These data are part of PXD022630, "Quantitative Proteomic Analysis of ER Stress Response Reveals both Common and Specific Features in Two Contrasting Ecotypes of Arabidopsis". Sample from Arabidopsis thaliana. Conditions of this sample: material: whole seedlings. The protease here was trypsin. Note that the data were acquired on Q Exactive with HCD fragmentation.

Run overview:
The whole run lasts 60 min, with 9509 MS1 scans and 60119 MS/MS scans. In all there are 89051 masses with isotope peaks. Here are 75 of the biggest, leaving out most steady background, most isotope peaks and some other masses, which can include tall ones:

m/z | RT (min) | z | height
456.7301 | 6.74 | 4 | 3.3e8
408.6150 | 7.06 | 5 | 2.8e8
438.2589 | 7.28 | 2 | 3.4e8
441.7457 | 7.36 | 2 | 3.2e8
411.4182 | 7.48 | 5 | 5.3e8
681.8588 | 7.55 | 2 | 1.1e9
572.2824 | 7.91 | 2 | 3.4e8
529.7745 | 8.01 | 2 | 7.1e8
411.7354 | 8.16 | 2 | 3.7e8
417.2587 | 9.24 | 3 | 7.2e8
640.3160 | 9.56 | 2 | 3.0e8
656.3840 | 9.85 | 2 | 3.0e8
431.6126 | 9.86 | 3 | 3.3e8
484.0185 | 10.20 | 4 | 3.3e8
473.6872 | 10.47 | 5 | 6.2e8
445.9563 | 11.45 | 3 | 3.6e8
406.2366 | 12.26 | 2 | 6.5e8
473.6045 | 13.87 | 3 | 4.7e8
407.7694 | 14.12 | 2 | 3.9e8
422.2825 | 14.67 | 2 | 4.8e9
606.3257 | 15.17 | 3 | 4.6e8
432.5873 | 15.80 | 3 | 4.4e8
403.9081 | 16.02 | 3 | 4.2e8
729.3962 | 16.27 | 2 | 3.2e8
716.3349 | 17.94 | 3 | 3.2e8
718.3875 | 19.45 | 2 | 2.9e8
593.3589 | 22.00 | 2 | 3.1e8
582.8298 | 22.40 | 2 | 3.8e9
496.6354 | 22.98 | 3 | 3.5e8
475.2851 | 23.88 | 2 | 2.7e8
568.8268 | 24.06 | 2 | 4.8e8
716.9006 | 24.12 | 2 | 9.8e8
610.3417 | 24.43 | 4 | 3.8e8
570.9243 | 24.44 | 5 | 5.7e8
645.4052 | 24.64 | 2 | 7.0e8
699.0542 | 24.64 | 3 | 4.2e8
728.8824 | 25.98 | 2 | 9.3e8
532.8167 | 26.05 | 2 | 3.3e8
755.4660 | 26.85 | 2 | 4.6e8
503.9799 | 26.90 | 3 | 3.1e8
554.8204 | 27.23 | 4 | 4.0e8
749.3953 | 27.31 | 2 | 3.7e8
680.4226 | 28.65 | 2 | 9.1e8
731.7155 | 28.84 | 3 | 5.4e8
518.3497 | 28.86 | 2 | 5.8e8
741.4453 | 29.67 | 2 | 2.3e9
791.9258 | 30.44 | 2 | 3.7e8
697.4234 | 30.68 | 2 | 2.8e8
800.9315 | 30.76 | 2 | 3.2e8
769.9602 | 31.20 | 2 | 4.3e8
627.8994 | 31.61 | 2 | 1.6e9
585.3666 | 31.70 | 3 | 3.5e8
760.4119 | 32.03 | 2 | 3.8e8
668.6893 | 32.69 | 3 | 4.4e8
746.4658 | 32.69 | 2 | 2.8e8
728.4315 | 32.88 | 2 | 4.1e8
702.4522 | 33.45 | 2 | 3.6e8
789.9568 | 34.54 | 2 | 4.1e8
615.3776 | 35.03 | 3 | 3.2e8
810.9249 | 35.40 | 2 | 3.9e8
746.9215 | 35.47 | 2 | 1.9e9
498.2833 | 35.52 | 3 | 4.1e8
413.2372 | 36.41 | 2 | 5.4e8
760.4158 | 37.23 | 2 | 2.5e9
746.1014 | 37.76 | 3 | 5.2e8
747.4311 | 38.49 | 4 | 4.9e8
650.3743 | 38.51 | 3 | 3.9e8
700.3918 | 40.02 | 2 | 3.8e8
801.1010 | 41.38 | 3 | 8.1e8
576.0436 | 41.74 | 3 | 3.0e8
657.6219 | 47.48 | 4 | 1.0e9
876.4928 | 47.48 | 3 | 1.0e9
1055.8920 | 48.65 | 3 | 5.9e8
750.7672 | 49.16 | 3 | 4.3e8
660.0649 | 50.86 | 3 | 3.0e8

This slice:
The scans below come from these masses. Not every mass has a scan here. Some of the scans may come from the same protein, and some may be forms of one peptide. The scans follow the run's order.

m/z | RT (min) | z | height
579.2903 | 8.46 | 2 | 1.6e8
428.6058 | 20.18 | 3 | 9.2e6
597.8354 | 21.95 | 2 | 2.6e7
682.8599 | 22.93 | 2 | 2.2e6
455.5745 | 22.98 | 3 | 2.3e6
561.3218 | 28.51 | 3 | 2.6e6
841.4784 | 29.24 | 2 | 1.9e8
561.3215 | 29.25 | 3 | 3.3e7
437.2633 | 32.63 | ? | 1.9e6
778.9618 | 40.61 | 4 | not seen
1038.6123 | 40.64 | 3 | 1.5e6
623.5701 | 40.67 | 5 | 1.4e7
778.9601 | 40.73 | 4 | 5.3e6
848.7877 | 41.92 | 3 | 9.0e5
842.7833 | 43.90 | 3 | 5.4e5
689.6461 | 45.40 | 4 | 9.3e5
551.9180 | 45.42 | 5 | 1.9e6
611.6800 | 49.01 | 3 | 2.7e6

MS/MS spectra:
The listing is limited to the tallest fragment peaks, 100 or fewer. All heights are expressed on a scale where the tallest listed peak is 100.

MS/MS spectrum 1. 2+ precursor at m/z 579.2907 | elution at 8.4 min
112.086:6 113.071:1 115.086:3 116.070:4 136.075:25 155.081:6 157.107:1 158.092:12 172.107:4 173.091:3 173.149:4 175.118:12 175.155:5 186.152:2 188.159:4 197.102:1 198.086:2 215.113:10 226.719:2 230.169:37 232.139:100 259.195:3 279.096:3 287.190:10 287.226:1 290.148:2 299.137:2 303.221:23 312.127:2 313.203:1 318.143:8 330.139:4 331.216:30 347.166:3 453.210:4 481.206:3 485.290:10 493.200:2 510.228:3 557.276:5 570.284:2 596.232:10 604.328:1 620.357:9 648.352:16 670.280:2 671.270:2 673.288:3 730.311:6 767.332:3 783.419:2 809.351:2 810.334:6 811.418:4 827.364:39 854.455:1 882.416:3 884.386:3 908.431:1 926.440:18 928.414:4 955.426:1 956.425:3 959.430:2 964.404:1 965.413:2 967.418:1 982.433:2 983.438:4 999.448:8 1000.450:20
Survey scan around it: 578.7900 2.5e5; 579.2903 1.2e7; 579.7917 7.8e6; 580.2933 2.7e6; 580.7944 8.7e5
Possible peptides:
1) [+229.1629]-TPGYYDGR (0.99)
Fragment assignments: imm(R-NH3) 112.086, imm(Y) 136.075, internal-PG 155.081, y1-H2O 157.107, y1-NH3 158.092, y1 175.118, y2-NH3 215.113, cleaved tag 230.169, y2 232.139, internal-YD 279.096, a1 303.221, internal-PGY 318.143, y3-NH3 330.139, b1 331.216, y3 347.166, internal-PGYY 481.206, b3 485.290, y4-NH3 493.200, y4 510.228, parent-H2O²⁺ 570.284, internal-PGYYD 596.232, a4 620.357, b4 648.352, y5 673.288, y6 730.311, a5 783.419, y7-H2O 809.351, y7-NH3 810.334, b5 811.418, y7 827.364, b6-H2O 908.431, b6 926.440

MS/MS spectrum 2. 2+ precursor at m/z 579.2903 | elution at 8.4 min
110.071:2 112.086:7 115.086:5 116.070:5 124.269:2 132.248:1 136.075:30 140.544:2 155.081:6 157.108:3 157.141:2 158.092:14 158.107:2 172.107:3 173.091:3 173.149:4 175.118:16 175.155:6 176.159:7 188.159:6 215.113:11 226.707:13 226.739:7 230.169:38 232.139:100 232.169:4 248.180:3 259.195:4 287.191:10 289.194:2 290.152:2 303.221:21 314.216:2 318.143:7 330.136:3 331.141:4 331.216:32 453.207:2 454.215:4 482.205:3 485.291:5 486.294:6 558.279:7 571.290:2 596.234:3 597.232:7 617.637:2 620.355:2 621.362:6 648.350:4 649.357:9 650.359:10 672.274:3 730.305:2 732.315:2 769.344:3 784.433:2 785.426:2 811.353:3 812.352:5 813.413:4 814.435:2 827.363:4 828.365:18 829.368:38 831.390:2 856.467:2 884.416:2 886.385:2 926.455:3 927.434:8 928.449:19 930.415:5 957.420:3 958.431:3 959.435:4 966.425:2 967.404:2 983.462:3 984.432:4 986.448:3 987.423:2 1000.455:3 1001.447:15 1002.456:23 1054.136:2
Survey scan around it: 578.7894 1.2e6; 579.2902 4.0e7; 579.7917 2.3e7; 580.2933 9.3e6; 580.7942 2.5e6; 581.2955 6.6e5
Same precursor as scan 1 and at about the same time. Recurring here: scan 1's b1, b3, b4, y1, y2, y6 and y7.
Possible peptides:
1) [+229.1629]-TPGYYDGR (0.99)
Fragment assignments: imm(R-NH3) 112.086, imm(Y) 136.075, y1-H2O 157.108, y1-NH3 158.092, y1 175.118, y2-NH3 215.113, cleaved tag 230.169, y2 232.139, a1 303.221, internal-PGY 318.143, y3-NH3 330.136, b1 331.216, b3 485.291, internal-PGYYD 596.234, a4 620.355, b4 648.350, y6 730.305, y7 827.363, b7 983.462

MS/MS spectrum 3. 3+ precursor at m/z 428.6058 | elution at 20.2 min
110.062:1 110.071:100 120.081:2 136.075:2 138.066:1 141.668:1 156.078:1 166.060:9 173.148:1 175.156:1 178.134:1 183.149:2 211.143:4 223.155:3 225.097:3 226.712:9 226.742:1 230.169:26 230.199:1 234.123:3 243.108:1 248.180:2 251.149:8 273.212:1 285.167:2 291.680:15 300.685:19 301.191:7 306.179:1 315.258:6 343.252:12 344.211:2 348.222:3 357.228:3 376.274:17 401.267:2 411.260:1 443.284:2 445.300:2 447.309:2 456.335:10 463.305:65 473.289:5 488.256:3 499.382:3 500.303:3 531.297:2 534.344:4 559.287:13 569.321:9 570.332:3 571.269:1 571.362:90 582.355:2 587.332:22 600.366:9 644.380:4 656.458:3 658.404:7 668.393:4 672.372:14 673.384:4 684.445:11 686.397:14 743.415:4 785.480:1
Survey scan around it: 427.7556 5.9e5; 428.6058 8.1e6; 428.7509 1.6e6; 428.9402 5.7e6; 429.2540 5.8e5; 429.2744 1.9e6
Possible peptides:
1) [+229.1629]-LLDIHSK[+229.1629] (0.99)
Fragment assignments: imm(H) 110.071, internal-IH-CO 223.155, internal-HS 225.097, cleaved tag 230.169, internal-IH 251.149, y3-H2O²⁺ 291.680, y3²⁺ 300.685, y3²⁺ 13C 301.191, a1 315.258, b1 343.252, y4-H2O²⁺ 348.222, y4²⁺ 357.228, y1 376.274, b5²⁺ 411.260, y2-H2O 445.300, b2 456.335, y2 463.305, b3 571.362, y3-H2O 582.355, y3 600.366, a4 656.458, b4 684.445

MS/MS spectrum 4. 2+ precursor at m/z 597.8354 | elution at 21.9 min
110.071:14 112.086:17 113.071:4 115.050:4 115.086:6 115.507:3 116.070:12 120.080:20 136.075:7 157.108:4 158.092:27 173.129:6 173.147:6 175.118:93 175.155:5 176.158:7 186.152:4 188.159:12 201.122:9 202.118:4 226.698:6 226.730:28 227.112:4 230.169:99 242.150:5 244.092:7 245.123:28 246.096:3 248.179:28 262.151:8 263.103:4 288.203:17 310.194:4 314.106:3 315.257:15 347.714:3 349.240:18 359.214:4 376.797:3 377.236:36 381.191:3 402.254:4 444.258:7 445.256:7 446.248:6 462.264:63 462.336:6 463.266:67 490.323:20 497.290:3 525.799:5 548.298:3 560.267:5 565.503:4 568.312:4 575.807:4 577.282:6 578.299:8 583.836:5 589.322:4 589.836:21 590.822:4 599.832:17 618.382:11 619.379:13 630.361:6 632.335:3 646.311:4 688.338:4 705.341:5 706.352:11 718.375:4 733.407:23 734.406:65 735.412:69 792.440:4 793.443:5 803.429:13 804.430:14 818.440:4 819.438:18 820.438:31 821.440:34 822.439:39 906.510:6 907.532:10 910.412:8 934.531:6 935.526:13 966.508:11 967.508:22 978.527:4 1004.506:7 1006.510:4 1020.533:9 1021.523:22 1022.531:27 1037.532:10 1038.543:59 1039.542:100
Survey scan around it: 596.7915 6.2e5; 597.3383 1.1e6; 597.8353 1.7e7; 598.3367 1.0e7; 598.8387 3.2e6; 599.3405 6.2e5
Possible peptides:
1) [+229.1629]-FLQDSLSR (0.99)
Fragment assignments: imm(R-NH3) 112.086, imm(F) 120.080, y1-H2O 157.108, y1-NH3 158.092, y1 175.118, cleaved tag 230.169, y2-NH3 245.123, y2 262.151, a1 349.240, b1 377.236, y4-H2O 444.258, y4 462.264, a2 462.336, b2 490.323, y5-NH3 560.267, y5 577.282, parent-NH3²⁺ 589.322, b3 618.382, y6-NH3 688.338, y6 705.341, b4 733.407, a5 792.440, b5-NH3 803.429, y7 818.440, b5 820.438, b7 1020.533

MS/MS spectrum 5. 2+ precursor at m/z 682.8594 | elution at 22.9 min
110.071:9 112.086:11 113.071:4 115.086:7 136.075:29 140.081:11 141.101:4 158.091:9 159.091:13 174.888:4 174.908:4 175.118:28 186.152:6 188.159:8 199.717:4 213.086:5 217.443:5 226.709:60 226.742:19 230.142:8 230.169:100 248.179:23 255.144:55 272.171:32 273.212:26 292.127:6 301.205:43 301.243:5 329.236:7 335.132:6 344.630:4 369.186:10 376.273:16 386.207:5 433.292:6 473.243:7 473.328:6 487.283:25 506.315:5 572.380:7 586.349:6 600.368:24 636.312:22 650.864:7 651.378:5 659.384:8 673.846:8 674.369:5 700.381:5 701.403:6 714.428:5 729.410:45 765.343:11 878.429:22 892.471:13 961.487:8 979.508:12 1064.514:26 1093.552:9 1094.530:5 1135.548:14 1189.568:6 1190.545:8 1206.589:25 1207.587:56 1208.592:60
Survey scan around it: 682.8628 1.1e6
Possible peptides:
1) [+229.1629]-AWLEYSNPR (0.99)
Fragment assignments: imm(R-NH3) 112.086, imm(Y) 136.075, y1-NH3 158.091, imm(W) 159.091, y1 175.118, cleaved tag 230.169, y2-NH3 255.144, y2 272.171, a1 273.212, b1 301.205, y3-NH3 369.186, y3 386.207, y4 473.243, b2 487.283, a3 572.380, b3 600.368, y5 636.312, parent-H2O²⁺ 673.846, b4 729.410, y6 765.343, y7 878.429, b5 892.471, b6-H2O 961.487, b6 979.508, y8 1064.514, b7 1093.552

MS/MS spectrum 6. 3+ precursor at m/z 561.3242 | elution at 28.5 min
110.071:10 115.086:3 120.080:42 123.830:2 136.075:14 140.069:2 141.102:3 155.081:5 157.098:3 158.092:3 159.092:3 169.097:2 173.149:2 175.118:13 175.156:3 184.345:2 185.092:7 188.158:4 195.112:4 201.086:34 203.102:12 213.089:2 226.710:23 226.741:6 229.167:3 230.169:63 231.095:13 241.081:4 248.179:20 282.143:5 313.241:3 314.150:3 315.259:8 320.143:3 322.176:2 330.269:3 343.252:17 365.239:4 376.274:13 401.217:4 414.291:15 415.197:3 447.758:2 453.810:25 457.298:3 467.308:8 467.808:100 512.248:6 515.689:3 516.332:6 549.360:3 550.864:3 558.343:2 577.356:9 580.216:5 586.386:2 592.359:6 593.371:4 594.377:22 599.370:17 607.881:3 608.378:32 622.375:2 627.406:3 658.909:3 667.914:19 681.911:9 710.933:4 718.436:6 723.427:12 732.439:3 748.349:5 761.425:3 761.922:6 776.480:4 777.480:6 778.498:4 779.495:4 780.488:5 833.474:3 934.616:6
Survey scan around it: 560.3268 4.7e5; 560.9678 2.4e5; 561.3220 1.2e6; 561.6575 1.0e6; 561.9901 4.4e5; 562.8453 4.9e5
Possible peptides:
1) [+229.1629]-IAYK[+229.1629]PPSFTEA (0.90)
Fragment assignments: imm(F) 120.080, imm(Y) 136.075, internal-PS-CO 157.098, internal-PS 185.092, internal-PP 195.112, y2-H2O 201.086, internal-TE-CO 203.102, internal-TE-H2O 213.089, cleaved tag 230.169, internal-TE 231.095, internal-PPS 282.143, a1 315.259, y3 320.143, b1 343.252, b2 414.291, b4²⁺ 467.808, b5²⁺ 516.332, a3 549.360, b3 577.356, internal-AYK[+229.1629] 592.359, internal-AYK[+229.1629] 13C 593.371, b7-H2O²⁺ 599.370, b7²⁺ 608.378, b8²⁺ 681.911, b9-H2O²⁺ 723.427, b9²⁺ 732.439, y7 748.349, b4 934.616

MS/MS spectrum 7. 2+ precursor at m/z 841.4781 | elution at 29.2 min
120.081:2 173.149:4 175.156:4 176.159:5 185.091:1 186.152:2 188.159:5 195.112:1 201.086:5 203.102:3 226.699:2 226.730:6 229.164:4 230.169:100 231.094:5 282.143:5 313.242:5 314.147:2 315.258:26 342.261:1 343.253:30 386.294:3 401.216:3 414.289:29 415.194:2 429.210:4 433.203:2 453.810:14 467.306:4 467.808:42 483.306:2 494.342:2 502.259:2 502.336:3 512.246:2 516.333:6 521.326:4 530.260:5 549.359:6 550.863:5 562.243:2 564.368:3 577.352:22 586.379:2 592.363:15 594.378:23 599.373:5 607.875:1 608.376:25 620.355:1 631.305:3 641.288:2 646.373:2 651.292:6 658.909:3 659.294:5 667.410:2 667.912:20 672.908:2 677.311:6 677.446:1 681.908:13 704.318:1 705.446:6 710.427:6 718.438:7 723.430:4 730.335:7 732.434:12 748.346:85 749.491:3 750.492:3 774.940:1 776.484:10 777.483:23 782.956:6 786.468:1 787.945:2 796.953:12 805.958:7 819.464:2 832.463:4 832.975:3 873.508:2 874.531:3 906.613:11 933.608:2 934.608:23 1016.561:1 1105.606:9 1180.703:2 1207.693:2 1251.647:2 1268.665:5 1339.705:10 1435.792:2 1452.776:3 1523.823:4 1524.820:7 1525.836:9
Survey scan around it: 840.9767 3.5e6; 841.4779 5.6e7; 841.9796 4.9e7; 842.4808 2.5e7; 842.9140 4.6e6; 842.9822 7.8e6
The same neutral mass as scan 6, in a different charge state. Recurring here: scan 6's b2, b3, b4, b5²⁺, b7²⁺, b8²⁺, b9²⁺ and y7.
Possible peptides:
1) [+229.1629]-IAYK[+229.1629]PPSFTEA (0.99)
Fragment assignments: imm(F) 120.081, internal-PS 185.091, internal-PP 195.112, y2-H2O 201.086, internal-TE-CO 203.102, cleaved tag 230.169, internal-TE 231.094, internal-PPS 282.143, a1 315.258, b1 343.253, a2 386.294, b2 414.289, internal-PPSF 429.210, internal-PSFT 433.203, b5²⁺ 516.333, internal-YK[+229.1629] 521.326, internal-PPSFT 530.260, a3 549.359, internal-PSFTE 562.243, b3 577.352, internal-AYK[+229.1629] 592.363, b7-H2O²⁺ 599.373, b7²⁺ 608.376, y6 651.292, internal-PPSFTE 659.294, b8-H2O²⁺ 672.908, b8²⁺ 681.908, b9-H2O²⁺ 723.430, y7-H2O 730.335, b9²⁺ 732.434, y7 748.346, b10-H2O²⁺ 787.945, b10²⁺ 796.953, a4 906.613, b4 934.608, y8 1105.606, y9-NH3 1251.647, y9 1268.665, y10 1339.705

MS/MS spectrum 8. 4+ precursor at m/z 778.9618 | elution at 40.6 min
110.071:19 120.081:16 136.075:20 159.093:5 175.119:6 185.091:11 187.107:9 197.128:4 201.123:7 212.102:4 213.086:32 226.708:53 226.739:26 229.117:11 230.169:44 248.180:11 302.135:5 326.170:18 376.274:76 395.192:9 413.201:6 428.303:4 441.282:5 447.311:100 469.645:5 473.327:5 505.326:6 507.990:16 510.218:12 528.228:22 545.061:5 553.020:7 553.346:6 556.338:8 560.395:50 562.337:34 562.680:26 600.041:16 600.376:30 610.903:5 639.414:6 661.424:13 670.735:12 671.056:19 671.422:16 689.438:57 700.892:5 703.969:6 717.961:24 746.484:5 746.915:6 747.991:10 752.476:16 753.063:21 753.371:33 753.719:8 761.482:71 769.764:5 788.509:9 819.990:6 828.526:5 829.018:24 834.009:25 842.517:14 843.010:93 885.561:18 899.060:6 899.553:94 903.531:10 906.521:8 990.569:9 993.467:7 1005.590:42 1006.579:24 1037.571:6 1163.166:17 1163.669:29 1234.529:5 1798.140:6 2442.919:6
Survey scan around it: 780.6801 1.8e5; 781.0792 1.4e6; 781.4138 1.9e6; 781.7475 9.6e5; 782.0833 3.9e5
Possible peptides:
1) [+229.1629]-K[+229.1629]K[+229.1629]FETLSYLPDLSDVELAK[+229.1629] (0.99)
Fragment assignments: imm(F) 120.081, imm(Y) 136.075, internal-PD-CO 185.091, internal-LS 201.123, internal-PD 213.086, internal-DL 229.117, cleaved tag 230.169, internal-SDV 302.135, internal-LPD 326.170, y1 376.274, internal-PDLS 413.201, b5³⁺ 441.282, y2 447.311, internal-K[+229.1629]F 505.326, b7³⁺ 507.990, internal-PDLSD 528.228, y3 560.395, b8³⁺ 562.337, b8³⁺ 13C 562.680, b9³⁺ 600.041, b9³⁺ 13C 600.376, b4²⁺ 610.903, b5²⁺ 661.424, b11³⁺ 670.735, y4-H2O 671.422, y4 689.438, b6²⁺ 717.961, b7-H2O²⁺ 752.476, b7²⁺ 761.482, y5 788.509, b8-H2O²⁺ 834.009, b8²⁺ 843.010, b9²⁺ 899.553, y6 903.531, y7 990.569, b11²⁺ 1005.590, b14²⁺ 1163.166, b14²⁺ 13C 1163.669

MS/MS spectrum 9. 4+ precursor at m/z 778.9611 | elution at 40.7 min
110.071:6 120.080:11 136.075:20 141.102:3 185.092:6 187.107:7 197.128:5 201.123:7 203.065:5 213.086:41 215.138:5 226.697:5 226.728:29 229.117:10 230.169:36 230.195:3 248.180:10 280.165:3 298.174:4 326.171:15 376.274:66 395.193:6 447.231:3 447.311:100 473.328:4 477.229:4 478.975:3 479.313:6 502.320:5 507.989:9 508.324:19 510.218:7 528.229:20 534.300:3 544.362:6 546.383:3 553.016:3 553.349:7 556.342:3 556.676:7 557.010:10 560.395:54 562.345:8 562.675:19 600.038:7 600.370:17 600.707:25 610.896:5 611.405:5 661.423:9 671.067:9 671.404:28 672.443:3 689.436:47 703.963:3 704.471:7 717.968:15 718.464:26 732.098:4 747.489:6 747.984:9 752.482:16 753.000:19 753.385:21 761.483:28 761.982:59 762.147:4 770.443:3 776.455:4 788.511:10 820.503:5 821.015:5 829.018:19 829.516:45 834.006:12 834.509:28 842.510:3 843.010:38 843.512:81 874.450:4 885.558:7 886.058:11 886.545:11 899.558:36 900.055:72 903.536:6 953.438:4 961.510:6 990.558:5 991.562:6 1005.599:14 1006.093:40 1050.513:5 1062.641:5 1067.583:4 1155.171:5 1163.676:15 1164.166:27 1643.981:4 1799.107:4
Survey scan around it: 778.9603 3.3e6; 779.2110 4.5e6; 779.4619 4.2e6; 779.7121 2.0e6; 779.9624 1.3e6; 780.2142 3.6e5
The same precursor as scan 8 and at about the same time. Shared peaks include scan 8's b11²⁺, y1, y2, y3, y4, y5, y6 and y7.
Possible peptides:
1) [+229.1629]-K[+229.1629]K[+229.1629]FETLSYLPDLSDVELAK[+229.1629] (0.99)
Fragment assignments: imm(F) 120.080, imm(Y) 136.075, cleaved tag 230.169, internal-LPD 326.171, y1 376.274, y2 447.311, b6³⁺ 478.975, b6³⁺ 13C 479.313, b7³⁺ 507.989, internal-PDLSD 528.229, b3²⁺ 546.383, y3 560.395, b8³⁺ 562.345, b9³⁺ 600.038, b4²⁺ 610.896, b4²⁺ 13C 611.405, b5²⁺ 661.423, y4 689.436, b6²⁺ 717.968, b7-H2O²⁺ 752.482, b7²⁺ 761.483, y5 788.511, b8-H2O²⁺ 834.006, b8-NH3²⁺ 834.509, b8²⁺ 843.010, b9²⁺ 899.558, b9²⁺ 13C 900.055, y6 903.536, y7 990.558, y7 13C 991.562, b11²⁺ 1005.599

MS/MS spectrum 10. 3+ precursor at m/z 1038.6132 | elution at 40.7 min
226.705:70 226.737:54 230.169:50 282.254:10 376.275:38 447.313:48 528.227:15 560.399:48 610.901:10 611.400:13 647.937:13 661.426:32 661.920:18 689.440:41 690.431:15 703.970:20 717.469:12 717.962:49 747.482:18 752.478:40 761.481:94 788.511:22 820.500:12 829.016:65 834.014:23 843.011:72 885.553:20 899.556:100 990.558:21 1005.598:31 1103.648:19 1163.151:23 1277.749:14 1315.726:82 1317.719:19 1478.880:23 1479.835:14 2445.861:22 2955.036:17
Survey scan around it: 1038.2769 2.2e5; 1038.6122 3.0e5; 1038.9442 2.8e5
Possible peptides:
1) [+229.1629]-K[+229.1629]K[+229.1629]FETLSYLPDLSDVELAK[+229.1629] via the M+1 peak (0.99)
Fragment assignments: cleaved tag 230.169, y1 376.275, y2 447.313, internal-PDLSD 528.227, y3 560.399, b4²⁺ 610.901, b4²⁺ 13C 611.400, b5²⁺ 661.426, b5²⁺ 13C 661.920, y4 689.440, b6²⁺ 717.962, b7-H2O²⁺ 752.478, b7²⁺ 761.481, y5 788.511, b8-H2O²⁺ 834.014, b8²⁺ 843.011, b9²⁺ 899.556, y7 990.558, b11²⁺ 1005.598, y8 1103.648, b14²⁺ 1163.151, y10 1315.726

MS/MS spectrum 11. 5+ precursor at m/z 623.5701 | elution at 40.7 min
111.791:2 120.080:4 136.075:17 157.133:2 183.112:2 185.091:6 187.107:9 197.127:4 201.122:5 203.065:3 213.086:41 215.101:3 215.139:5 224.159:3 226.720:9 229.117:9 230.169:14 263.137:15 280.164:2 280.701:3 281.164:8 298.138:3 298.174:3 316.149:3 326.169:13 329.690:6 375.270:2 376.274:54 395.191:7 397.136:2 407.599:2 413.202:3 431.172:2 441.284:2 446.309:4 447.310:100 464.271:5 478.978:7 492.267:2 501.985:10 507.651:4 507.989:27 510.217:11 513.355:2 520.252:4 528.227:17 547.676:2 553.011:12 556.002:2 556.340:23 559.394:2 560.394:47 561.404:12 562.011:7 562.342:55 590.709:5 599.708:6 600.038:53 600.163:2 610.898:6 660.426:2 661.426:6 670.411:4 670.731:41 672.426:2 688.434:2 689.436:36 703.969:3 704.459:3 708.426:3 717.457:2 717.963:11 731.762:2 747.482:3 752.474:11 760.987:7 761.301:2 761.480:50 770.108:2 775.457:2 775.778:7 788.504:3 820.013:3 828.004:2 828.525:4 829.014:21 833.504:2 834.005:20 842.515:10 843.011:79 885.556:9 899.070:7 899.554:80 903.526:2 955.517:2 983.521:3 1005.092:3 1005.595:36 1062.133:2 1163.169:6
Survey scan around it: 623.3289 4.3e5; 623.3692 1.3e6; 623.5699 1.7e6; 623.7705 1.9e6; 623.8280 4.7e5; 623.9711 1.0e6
Possible peptides:
1) [+229.1629]-K[+229.1629]K[+229.1629]FETLSYLPDLSDVELAK[+229.1629] via the M+1 peak (0.99)
Fragment assignments: imm(F) 120.080, imm(Y) 136.075, internal-LS-H2O 183.112, internal-PD-CO 185.091, internal-DV-CO 187.107, internal-TL-H2O 197.127, internal-LS 201.122, internal-SD 203.065, internal-PD 213.086, internal-DV 215.101, internal-TL 215.139, y2²⁺ 224.159, internal-DL 229.117, cleaved tag 230.169, y3²⁺ 280.701, internal-DLS-H2O 298.138, internal-DLS 316.149, internal-LPD 326.169, y1 376.274, b4³⁺ 407.599, internal-PDLS 413.202, internal-DLSD 431.172, b5³⁺ 441.284, y2 447.310, b6³⁺ 478.978, b7³⁺ 507.989, internal-PDLSD 528.227, y3 560.394, y3 13C 561.404, b8³⁺ 562.342, b9³⁺ 600.038, b4²⁺ 610.898, b5²⁺ 661.426, b11³⁺ 670.731, y4 689.436, b12³⁺ 708.426, b6²⁺ 717.963, b7-H2O²⁺ 752.474, b7²⁺ 761.480, b14³⁺ 775.778, y5 788.504, b8-H2O²⁺ 834.005, b8²⁺ 843.011, b9²⁺ 899.554, y6 903.526, b11²⁺ 1005.595, b12²⁺ 1062.133, b14²⁺ 1163.169

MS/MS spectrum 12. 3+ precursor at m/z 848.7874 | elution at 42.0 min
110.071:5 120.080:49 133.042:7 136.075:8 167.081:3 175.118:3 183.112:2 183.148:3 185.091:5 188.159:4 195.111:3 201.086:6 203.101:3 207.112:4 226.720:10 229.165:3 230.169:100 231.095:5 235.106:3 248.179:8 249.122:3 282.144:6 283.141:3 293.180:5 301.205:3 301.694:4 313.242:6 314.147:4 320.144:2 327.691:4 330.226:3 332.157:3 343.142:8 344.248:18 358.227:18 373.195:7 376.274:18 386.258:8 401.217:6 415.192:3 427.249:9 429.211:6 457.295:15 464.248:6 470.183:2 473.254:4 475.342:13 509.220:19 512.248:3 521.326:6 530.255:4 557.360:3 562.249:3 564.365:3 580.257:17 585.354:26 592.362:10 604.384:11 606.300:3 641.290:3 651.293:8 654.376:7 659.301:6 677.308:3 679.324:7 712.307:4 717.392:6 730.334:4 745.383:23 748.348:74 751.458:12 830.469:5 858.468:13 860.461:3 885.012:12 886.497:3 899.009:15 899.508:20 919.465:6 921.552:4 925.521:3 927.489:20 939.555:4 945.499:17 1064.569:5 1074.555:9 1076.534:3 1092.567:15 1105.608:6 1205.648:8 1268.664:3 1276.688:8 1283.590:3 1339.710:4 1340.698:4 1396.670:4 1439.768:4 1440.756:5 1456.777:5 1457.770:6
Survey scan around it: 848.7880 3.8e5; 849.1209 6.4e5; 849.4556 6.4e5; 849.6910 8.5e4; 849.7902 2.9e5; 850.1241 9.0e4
Against scan 6, this peptide measures about 862.39 Da heavier. Shared peaks include scan 6's y3 and y7. Shifted by that mass, divided by the ion's charge: scan 6's b1 to 1205.648 (b8 here), b2 to 1276.688 (b9 here), b4²⁺ to 899.009 (b11²⁺ here).
Possible peptides:
1) [+229.1629]-QVQC[+57.0215]ISFIAYK[+229.1629]PPSFTEA (0.99)
Fragment assignments: imm(F) 120.080, imm(C(cam)) 133.042, imm(Y) 136.075, internal-PS-H2O 167.081, internal-PS 185.091, internal-PP 195.111, y2-H2O 201.086, internal-TE-CO 203.101, internal-SF-CO 207.112, cleaved tag 230.169, internal-TE 231.095, internal-SF 235.106, internal-FT 249.122, internal-PPS 282.144, internal-PSF-H2O 314.147, y3 320.144, internal-PSF 332.157, b1 358.227, internal-PPSF 429.211, b2 457.295, internal-YK[+229.1629] 521.326, internal-PPSFT 530.255, a3 557.360, internal-PSFTE 562.249, b3 585.354, internal-AYK[+229.1629] 592.362, y6 651.293, internal-PPSFTE 659.301, a4 717.392, y7-H2O 730.334, b4 745.383, y7 748.348, a5 830.469, b5 858.468, b11²⁺ 899.009, b11²⁺ 13C 899.508, b6-H2O 927.489, b6 945.499, a7 1064.569, b7-H2O 1074.555, b7 1092.567, y8 1105.608, b8 1205.648, y9 1268.664, b9 1276.688, y10 1339.710, y10 13C 1340.698

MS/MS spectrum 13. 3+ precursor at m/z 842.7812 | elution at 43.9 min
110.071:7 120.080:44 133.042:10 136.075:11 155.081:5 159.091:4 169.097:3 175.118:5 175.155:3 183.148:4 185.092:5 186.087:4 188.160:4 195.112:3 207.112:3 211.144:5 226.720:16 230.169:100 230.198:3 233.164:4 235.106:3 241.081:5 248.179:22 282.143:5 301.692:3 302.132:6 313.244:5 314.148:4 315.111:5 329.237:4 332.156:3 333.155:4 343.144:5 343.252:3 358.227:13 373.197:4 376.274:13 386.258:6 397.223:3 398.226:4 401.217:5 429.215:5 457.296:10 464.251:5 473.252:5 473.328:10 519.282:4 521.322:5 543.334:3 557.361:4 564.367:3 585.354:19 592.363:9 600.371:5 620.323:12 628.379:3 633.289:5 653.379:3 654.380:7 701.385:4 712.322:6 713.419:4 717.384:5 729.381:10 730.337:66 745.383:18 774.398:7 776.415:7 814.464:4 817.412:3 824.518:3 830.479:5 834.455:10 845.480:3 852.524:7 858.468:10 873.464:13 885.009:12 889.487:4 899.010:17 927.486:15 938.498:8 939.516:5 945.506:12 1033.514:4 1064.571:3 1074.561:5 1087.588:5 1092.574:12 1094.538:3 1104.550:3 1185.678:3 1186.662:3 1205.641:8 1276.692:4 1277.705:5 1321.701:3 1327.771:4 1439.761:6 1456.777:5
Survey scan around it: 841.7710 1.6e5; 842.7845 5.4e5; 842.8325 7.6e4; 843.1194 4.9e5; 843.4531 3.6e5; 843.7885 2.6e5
Compared with scan 12, the neutral mass is about 18.02 Da lighter. The peaks in common include that scan's b3, b4, b5, b6, b7, b8, b9 and b11²⁺. Shifted by that mass: that scan's y3 to 302.132, y6 to 633.289, y7 to 730.337, y8 to 1087.588, y10 to 1321.701.
Possible peptides:
1) [+229.1629]-QVQC[+57.0215]ISFIAYK[+229.1629]PPSFT[-18.0106]EA (0.50)
2) [+229.1629]-QVQC[+57.0215]ISFIAYK[+229.1629]PPSFTE[-18.0106]A (0.20)
3) [+229.1629]-QVQC[+57.0215]ISFIAYK[+229.1629]PPS[-18.0106]FTEA (0.20)
The peaks do not settle the modification site.
Fragment assignments (best match): imm(F) 120.080, imm(C(cam)) 133.042, imm(Y) 136.075, cleaved tag 230.169, internal-PPS 282.143, y3 302.132, internal-PSF-H2O 314.148, internal-PSF 332.156, b1 358.227, internal-PPSF 429.215, b2 457.296, a3 557.361, b3 585.354, internal-AYK[+229.1629] 592.363, y6 633.289, y7-H2O 712.322, a4 717.384, y7 730.337, b4 745.383, a5 830.479, b5 858.468, b11²⁺ 899.010, b6-H2O 927.486, b6 945.506, a7 1064.571, b7-H2O 1074.561, y8 1087.588, b7 1092.574, b8 1205.641, b9 1276.692, b9 13C 1277.705, y10 1321.701, b10 1439.761

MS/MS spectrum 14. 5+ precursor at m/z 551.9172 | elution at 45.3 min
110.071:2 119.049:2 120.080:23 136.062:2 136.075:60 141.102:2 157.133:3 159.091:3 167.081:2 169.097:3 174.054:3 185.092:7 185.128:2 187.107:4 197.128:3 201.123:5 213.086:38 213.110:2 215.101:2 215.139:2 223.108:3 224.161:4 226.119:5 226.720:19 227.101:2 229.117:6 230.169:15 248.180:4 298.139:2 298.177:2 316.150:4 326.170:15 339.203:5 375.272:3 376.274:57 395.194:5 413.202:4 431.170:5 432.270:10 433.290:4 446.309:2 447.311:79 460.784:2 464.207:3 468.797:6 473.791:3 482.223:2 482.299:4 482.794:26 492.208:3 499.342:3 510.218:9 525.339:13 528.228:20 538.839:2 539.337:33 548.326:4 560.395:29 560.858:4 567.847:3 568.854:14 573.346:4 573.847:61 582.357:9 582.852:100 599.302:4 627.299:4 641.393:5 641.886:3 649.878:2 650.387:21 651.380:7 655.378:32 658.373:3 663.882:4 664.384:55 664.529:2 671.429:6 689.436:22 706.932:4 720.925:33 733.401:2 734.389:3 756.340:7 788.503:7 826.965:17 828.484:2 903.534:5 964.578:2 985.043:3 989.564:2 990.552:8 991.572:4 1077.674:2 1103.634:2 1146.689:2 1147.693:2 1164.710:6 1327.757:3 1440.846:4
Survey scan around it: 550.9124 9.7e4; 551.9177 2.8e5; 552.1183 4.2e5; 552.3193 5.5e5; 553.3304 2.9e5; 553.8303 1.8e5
Against scan 9, the neutral mass is about 357.27 Da lighter. The peaks in common include scan 9's y1, y2, y3, y4, y5, y6 and y7. Moved by the same mass, divided by the ion's charge: scan 9's b4²⁺ to 432.270 (b3²⁺ here), b5²⁺ to 482.794 (b4²⁺ here), b6²⁺ to 539.337 (b5²⁺ here), b7²⁺ to 582.852 (b6²⁺ here), b8²⁺ to 664.384 (b7²⁺ here).
Possible peptides:
1) [+229.1629]-K[+229.1629]FETLSYLPDLSDVELAK[+229.1629] (0.99)
Fragment assignments: imm(F) 120.080, imm(Y) 136.075, internal-LA-CO 157.133, internal-PD-CO 185.092, internal-LA 185.128, internal-DV-CO 187.107, internal-TL-H2O 197.128, internal-LS 201.123, internal-PD 213.086, internal-DV 215.101, internal-TL 215.139, y2²⁺ 224.161, internal-DL 229.117, cleaved tag 230.169, internal-DLS-H2O 298.139, internal-DLS 316.150, internal-LPD 326.170, y1 376.274, internal-PDLS 413.202, internal-DLSD 431.170, b3²⁺ 432.270, y2 447.311, b4-H2O²⁺ 473.791, b4²⁺ 482.794, internal-PDLSD 528.228, b5²⁺ 539.337, y3 560.395, b6-H2O²⁺ 573.847, b6²⁺ 582.852, internal-PDLSDV 627.299, b7-H2O²⁺ 655.378, y10²⁺ 658.373, b7²⁺ 664.384, y4-H2O 671.429, y4 689.436, b8²⁺ 720.925, y5 788.503, b10²⁺ 826.965, y6 903.534, b4 964.578, y7 990.552, y7 13C 991.572, b5 1077.674, y8 1103.634, b6-H2O 1146.689, b6-H2O 13C 1147.693, b6 1164.710, b7 1327.757, b8 1440.846

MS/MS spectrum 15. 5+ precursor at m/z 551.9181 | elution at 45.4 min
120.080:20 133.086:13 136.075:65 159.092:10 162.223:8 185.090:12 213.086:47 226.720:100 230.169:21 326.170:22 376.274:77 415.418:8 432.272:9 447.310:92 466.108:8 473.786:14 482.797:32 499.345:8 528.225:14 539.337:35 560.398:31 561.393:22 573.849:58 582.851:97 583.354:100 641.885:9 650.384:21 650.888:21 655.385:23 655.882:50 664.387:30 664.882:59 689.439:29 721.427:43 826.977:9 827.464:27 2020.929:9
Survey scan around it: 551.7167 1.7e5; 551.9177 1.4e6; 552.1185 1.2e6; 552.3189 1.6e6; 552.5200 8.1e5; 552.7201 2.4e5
Same precursor as scan 14 and at about the same time. Shared peaks include scan 14's b5²⁺, b6²⁺, b7²⁺, b10²⁺, y1, y2, y3 and y4.
Possible peptides:
1) [+229.1629]-K[+229.1629]FETLSYLPDLSDVELAK[+229.1629] (0.99)
Fragment assignments: imm(F) 120.080, imm(Y) 136.075, internal-PD-CO 185.090, internal-PD 213.086, cleaved tag 230.169, internal-LPD 326.170, y1 376.274, b3²⁺ 432.272, y2 447.310, b4-H2O²⁺ 473.786, b4²⁺ 482.797, internal-PDLSD 528.225, b5²⁺ 539.337, y3 560.398, y3 13C 561.393, b6-H2O²⁺ 573.849, b6²⁺ 582.851, b6²⁺ 13C 583.354, b7-H2O²⁺ 655.385, b7-NH3²⁺ 655.882, b7²⁺ 664.387, y4 689.439, b10²⁺ 826.977

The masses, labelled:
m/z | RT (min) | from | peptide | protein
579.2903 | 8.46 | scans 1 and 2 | [+229.1629]-TPGYYDGR | RBCS-2B (or a close relative)
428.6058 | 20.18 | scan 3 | [+229.1629]-LLDIHSK[+229.1629] | GSH2
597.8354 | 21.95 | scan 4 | [+229.1629]-FLQDSLSR | GSH2
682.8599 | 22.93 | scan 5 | [+229.1629]-AWLEYSNPR | GSH2
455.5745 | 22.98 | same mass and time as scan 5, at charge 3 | [+229.1629]-AWLEYSNPR | GSH2
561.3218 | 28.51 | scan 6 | [+229.1629]-IAYK[+229.1629]PPSFTEA | RBCS-2B (or a close relative)
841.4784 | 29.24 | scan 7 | [+229.1629]-IAYK[+229.1629]PPSFTEA | RBCS-2B (or a close relative)
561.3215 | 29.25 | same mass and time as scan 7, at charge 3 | [+229.1629]-IAYK[+229.1629]PPSFTEA | RBCS-2B (or a close relative)
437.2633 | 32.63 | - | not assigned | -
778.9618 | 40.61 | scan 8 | [+229.1629]-K[+229.1629]K[+229.1629]FETLSYLPDLSDVELAK[+229.1629] | RBCS-2B (or a close relative)
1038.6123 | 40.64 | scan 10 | [+229.1629]-K[+229.1629]K[+229.1629]FETLSYLPDLSDVELAK[+229.1629] via the M+1 peak | RBCS-2B (or a close relative)
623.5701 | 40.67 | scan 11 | [+229.1629]-K[+229.1629]K[+229.1629]FETLSYLPDLSDVELAK[+229.1629] via the M+1 peak | RBCS-2B (or a close relative)
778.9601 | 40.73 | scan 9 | [+229.1629]-K[+229.1629]K[+229.1629]FETLSYLPDLSDVELAK[+229.1629] | RBCS-2B (or a close relative)
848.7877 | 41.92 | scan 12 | [+229.1629]-QVQC[+57.0215]ISFIAYK[+229.1629]PPSFTEA | RBCS-2B (or a close relative)
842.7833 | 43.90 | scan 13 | [+229.1629]-QVQC[+57.0215]ISFIAYK[+229.1629]PPSFT[-18.0106]EA (site uncertain) | RBCS-2B (or a close relative)
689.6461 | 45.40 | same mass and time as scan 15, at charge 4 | [+229.1629]-K[+229.1629]FETLSYLPDLSDVELAK[+229.1629] | RBCS-2B (or a close relative)
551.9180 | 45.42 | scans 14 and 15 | [+229.1629]-K[+229.1629]FETLSYLPDLSDVELAK[+229.1629] | RBCS-2B (or a close relative)
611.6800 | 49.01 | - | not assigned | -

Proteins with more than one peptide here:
- Scans 1, 2, 6, 7, 8, 9, 10, 11, 12, 13, 14 and 15: 5 peptides of Ribulose bisphosphate carboxylase small subunit 2B, chloroplastic (RBCS-2B, P10797). These scans cover residues 65-83, 113-120 and 164-181 of its 181 residues. Each could also come from a close relative.
- Scans 3, 4 and 5: 3 peptides of Glutathione synthetase, chloroplastic (GSH2, P46416). These scans cover residues 153-160, 171-177 and 262-270 of its 539 residues.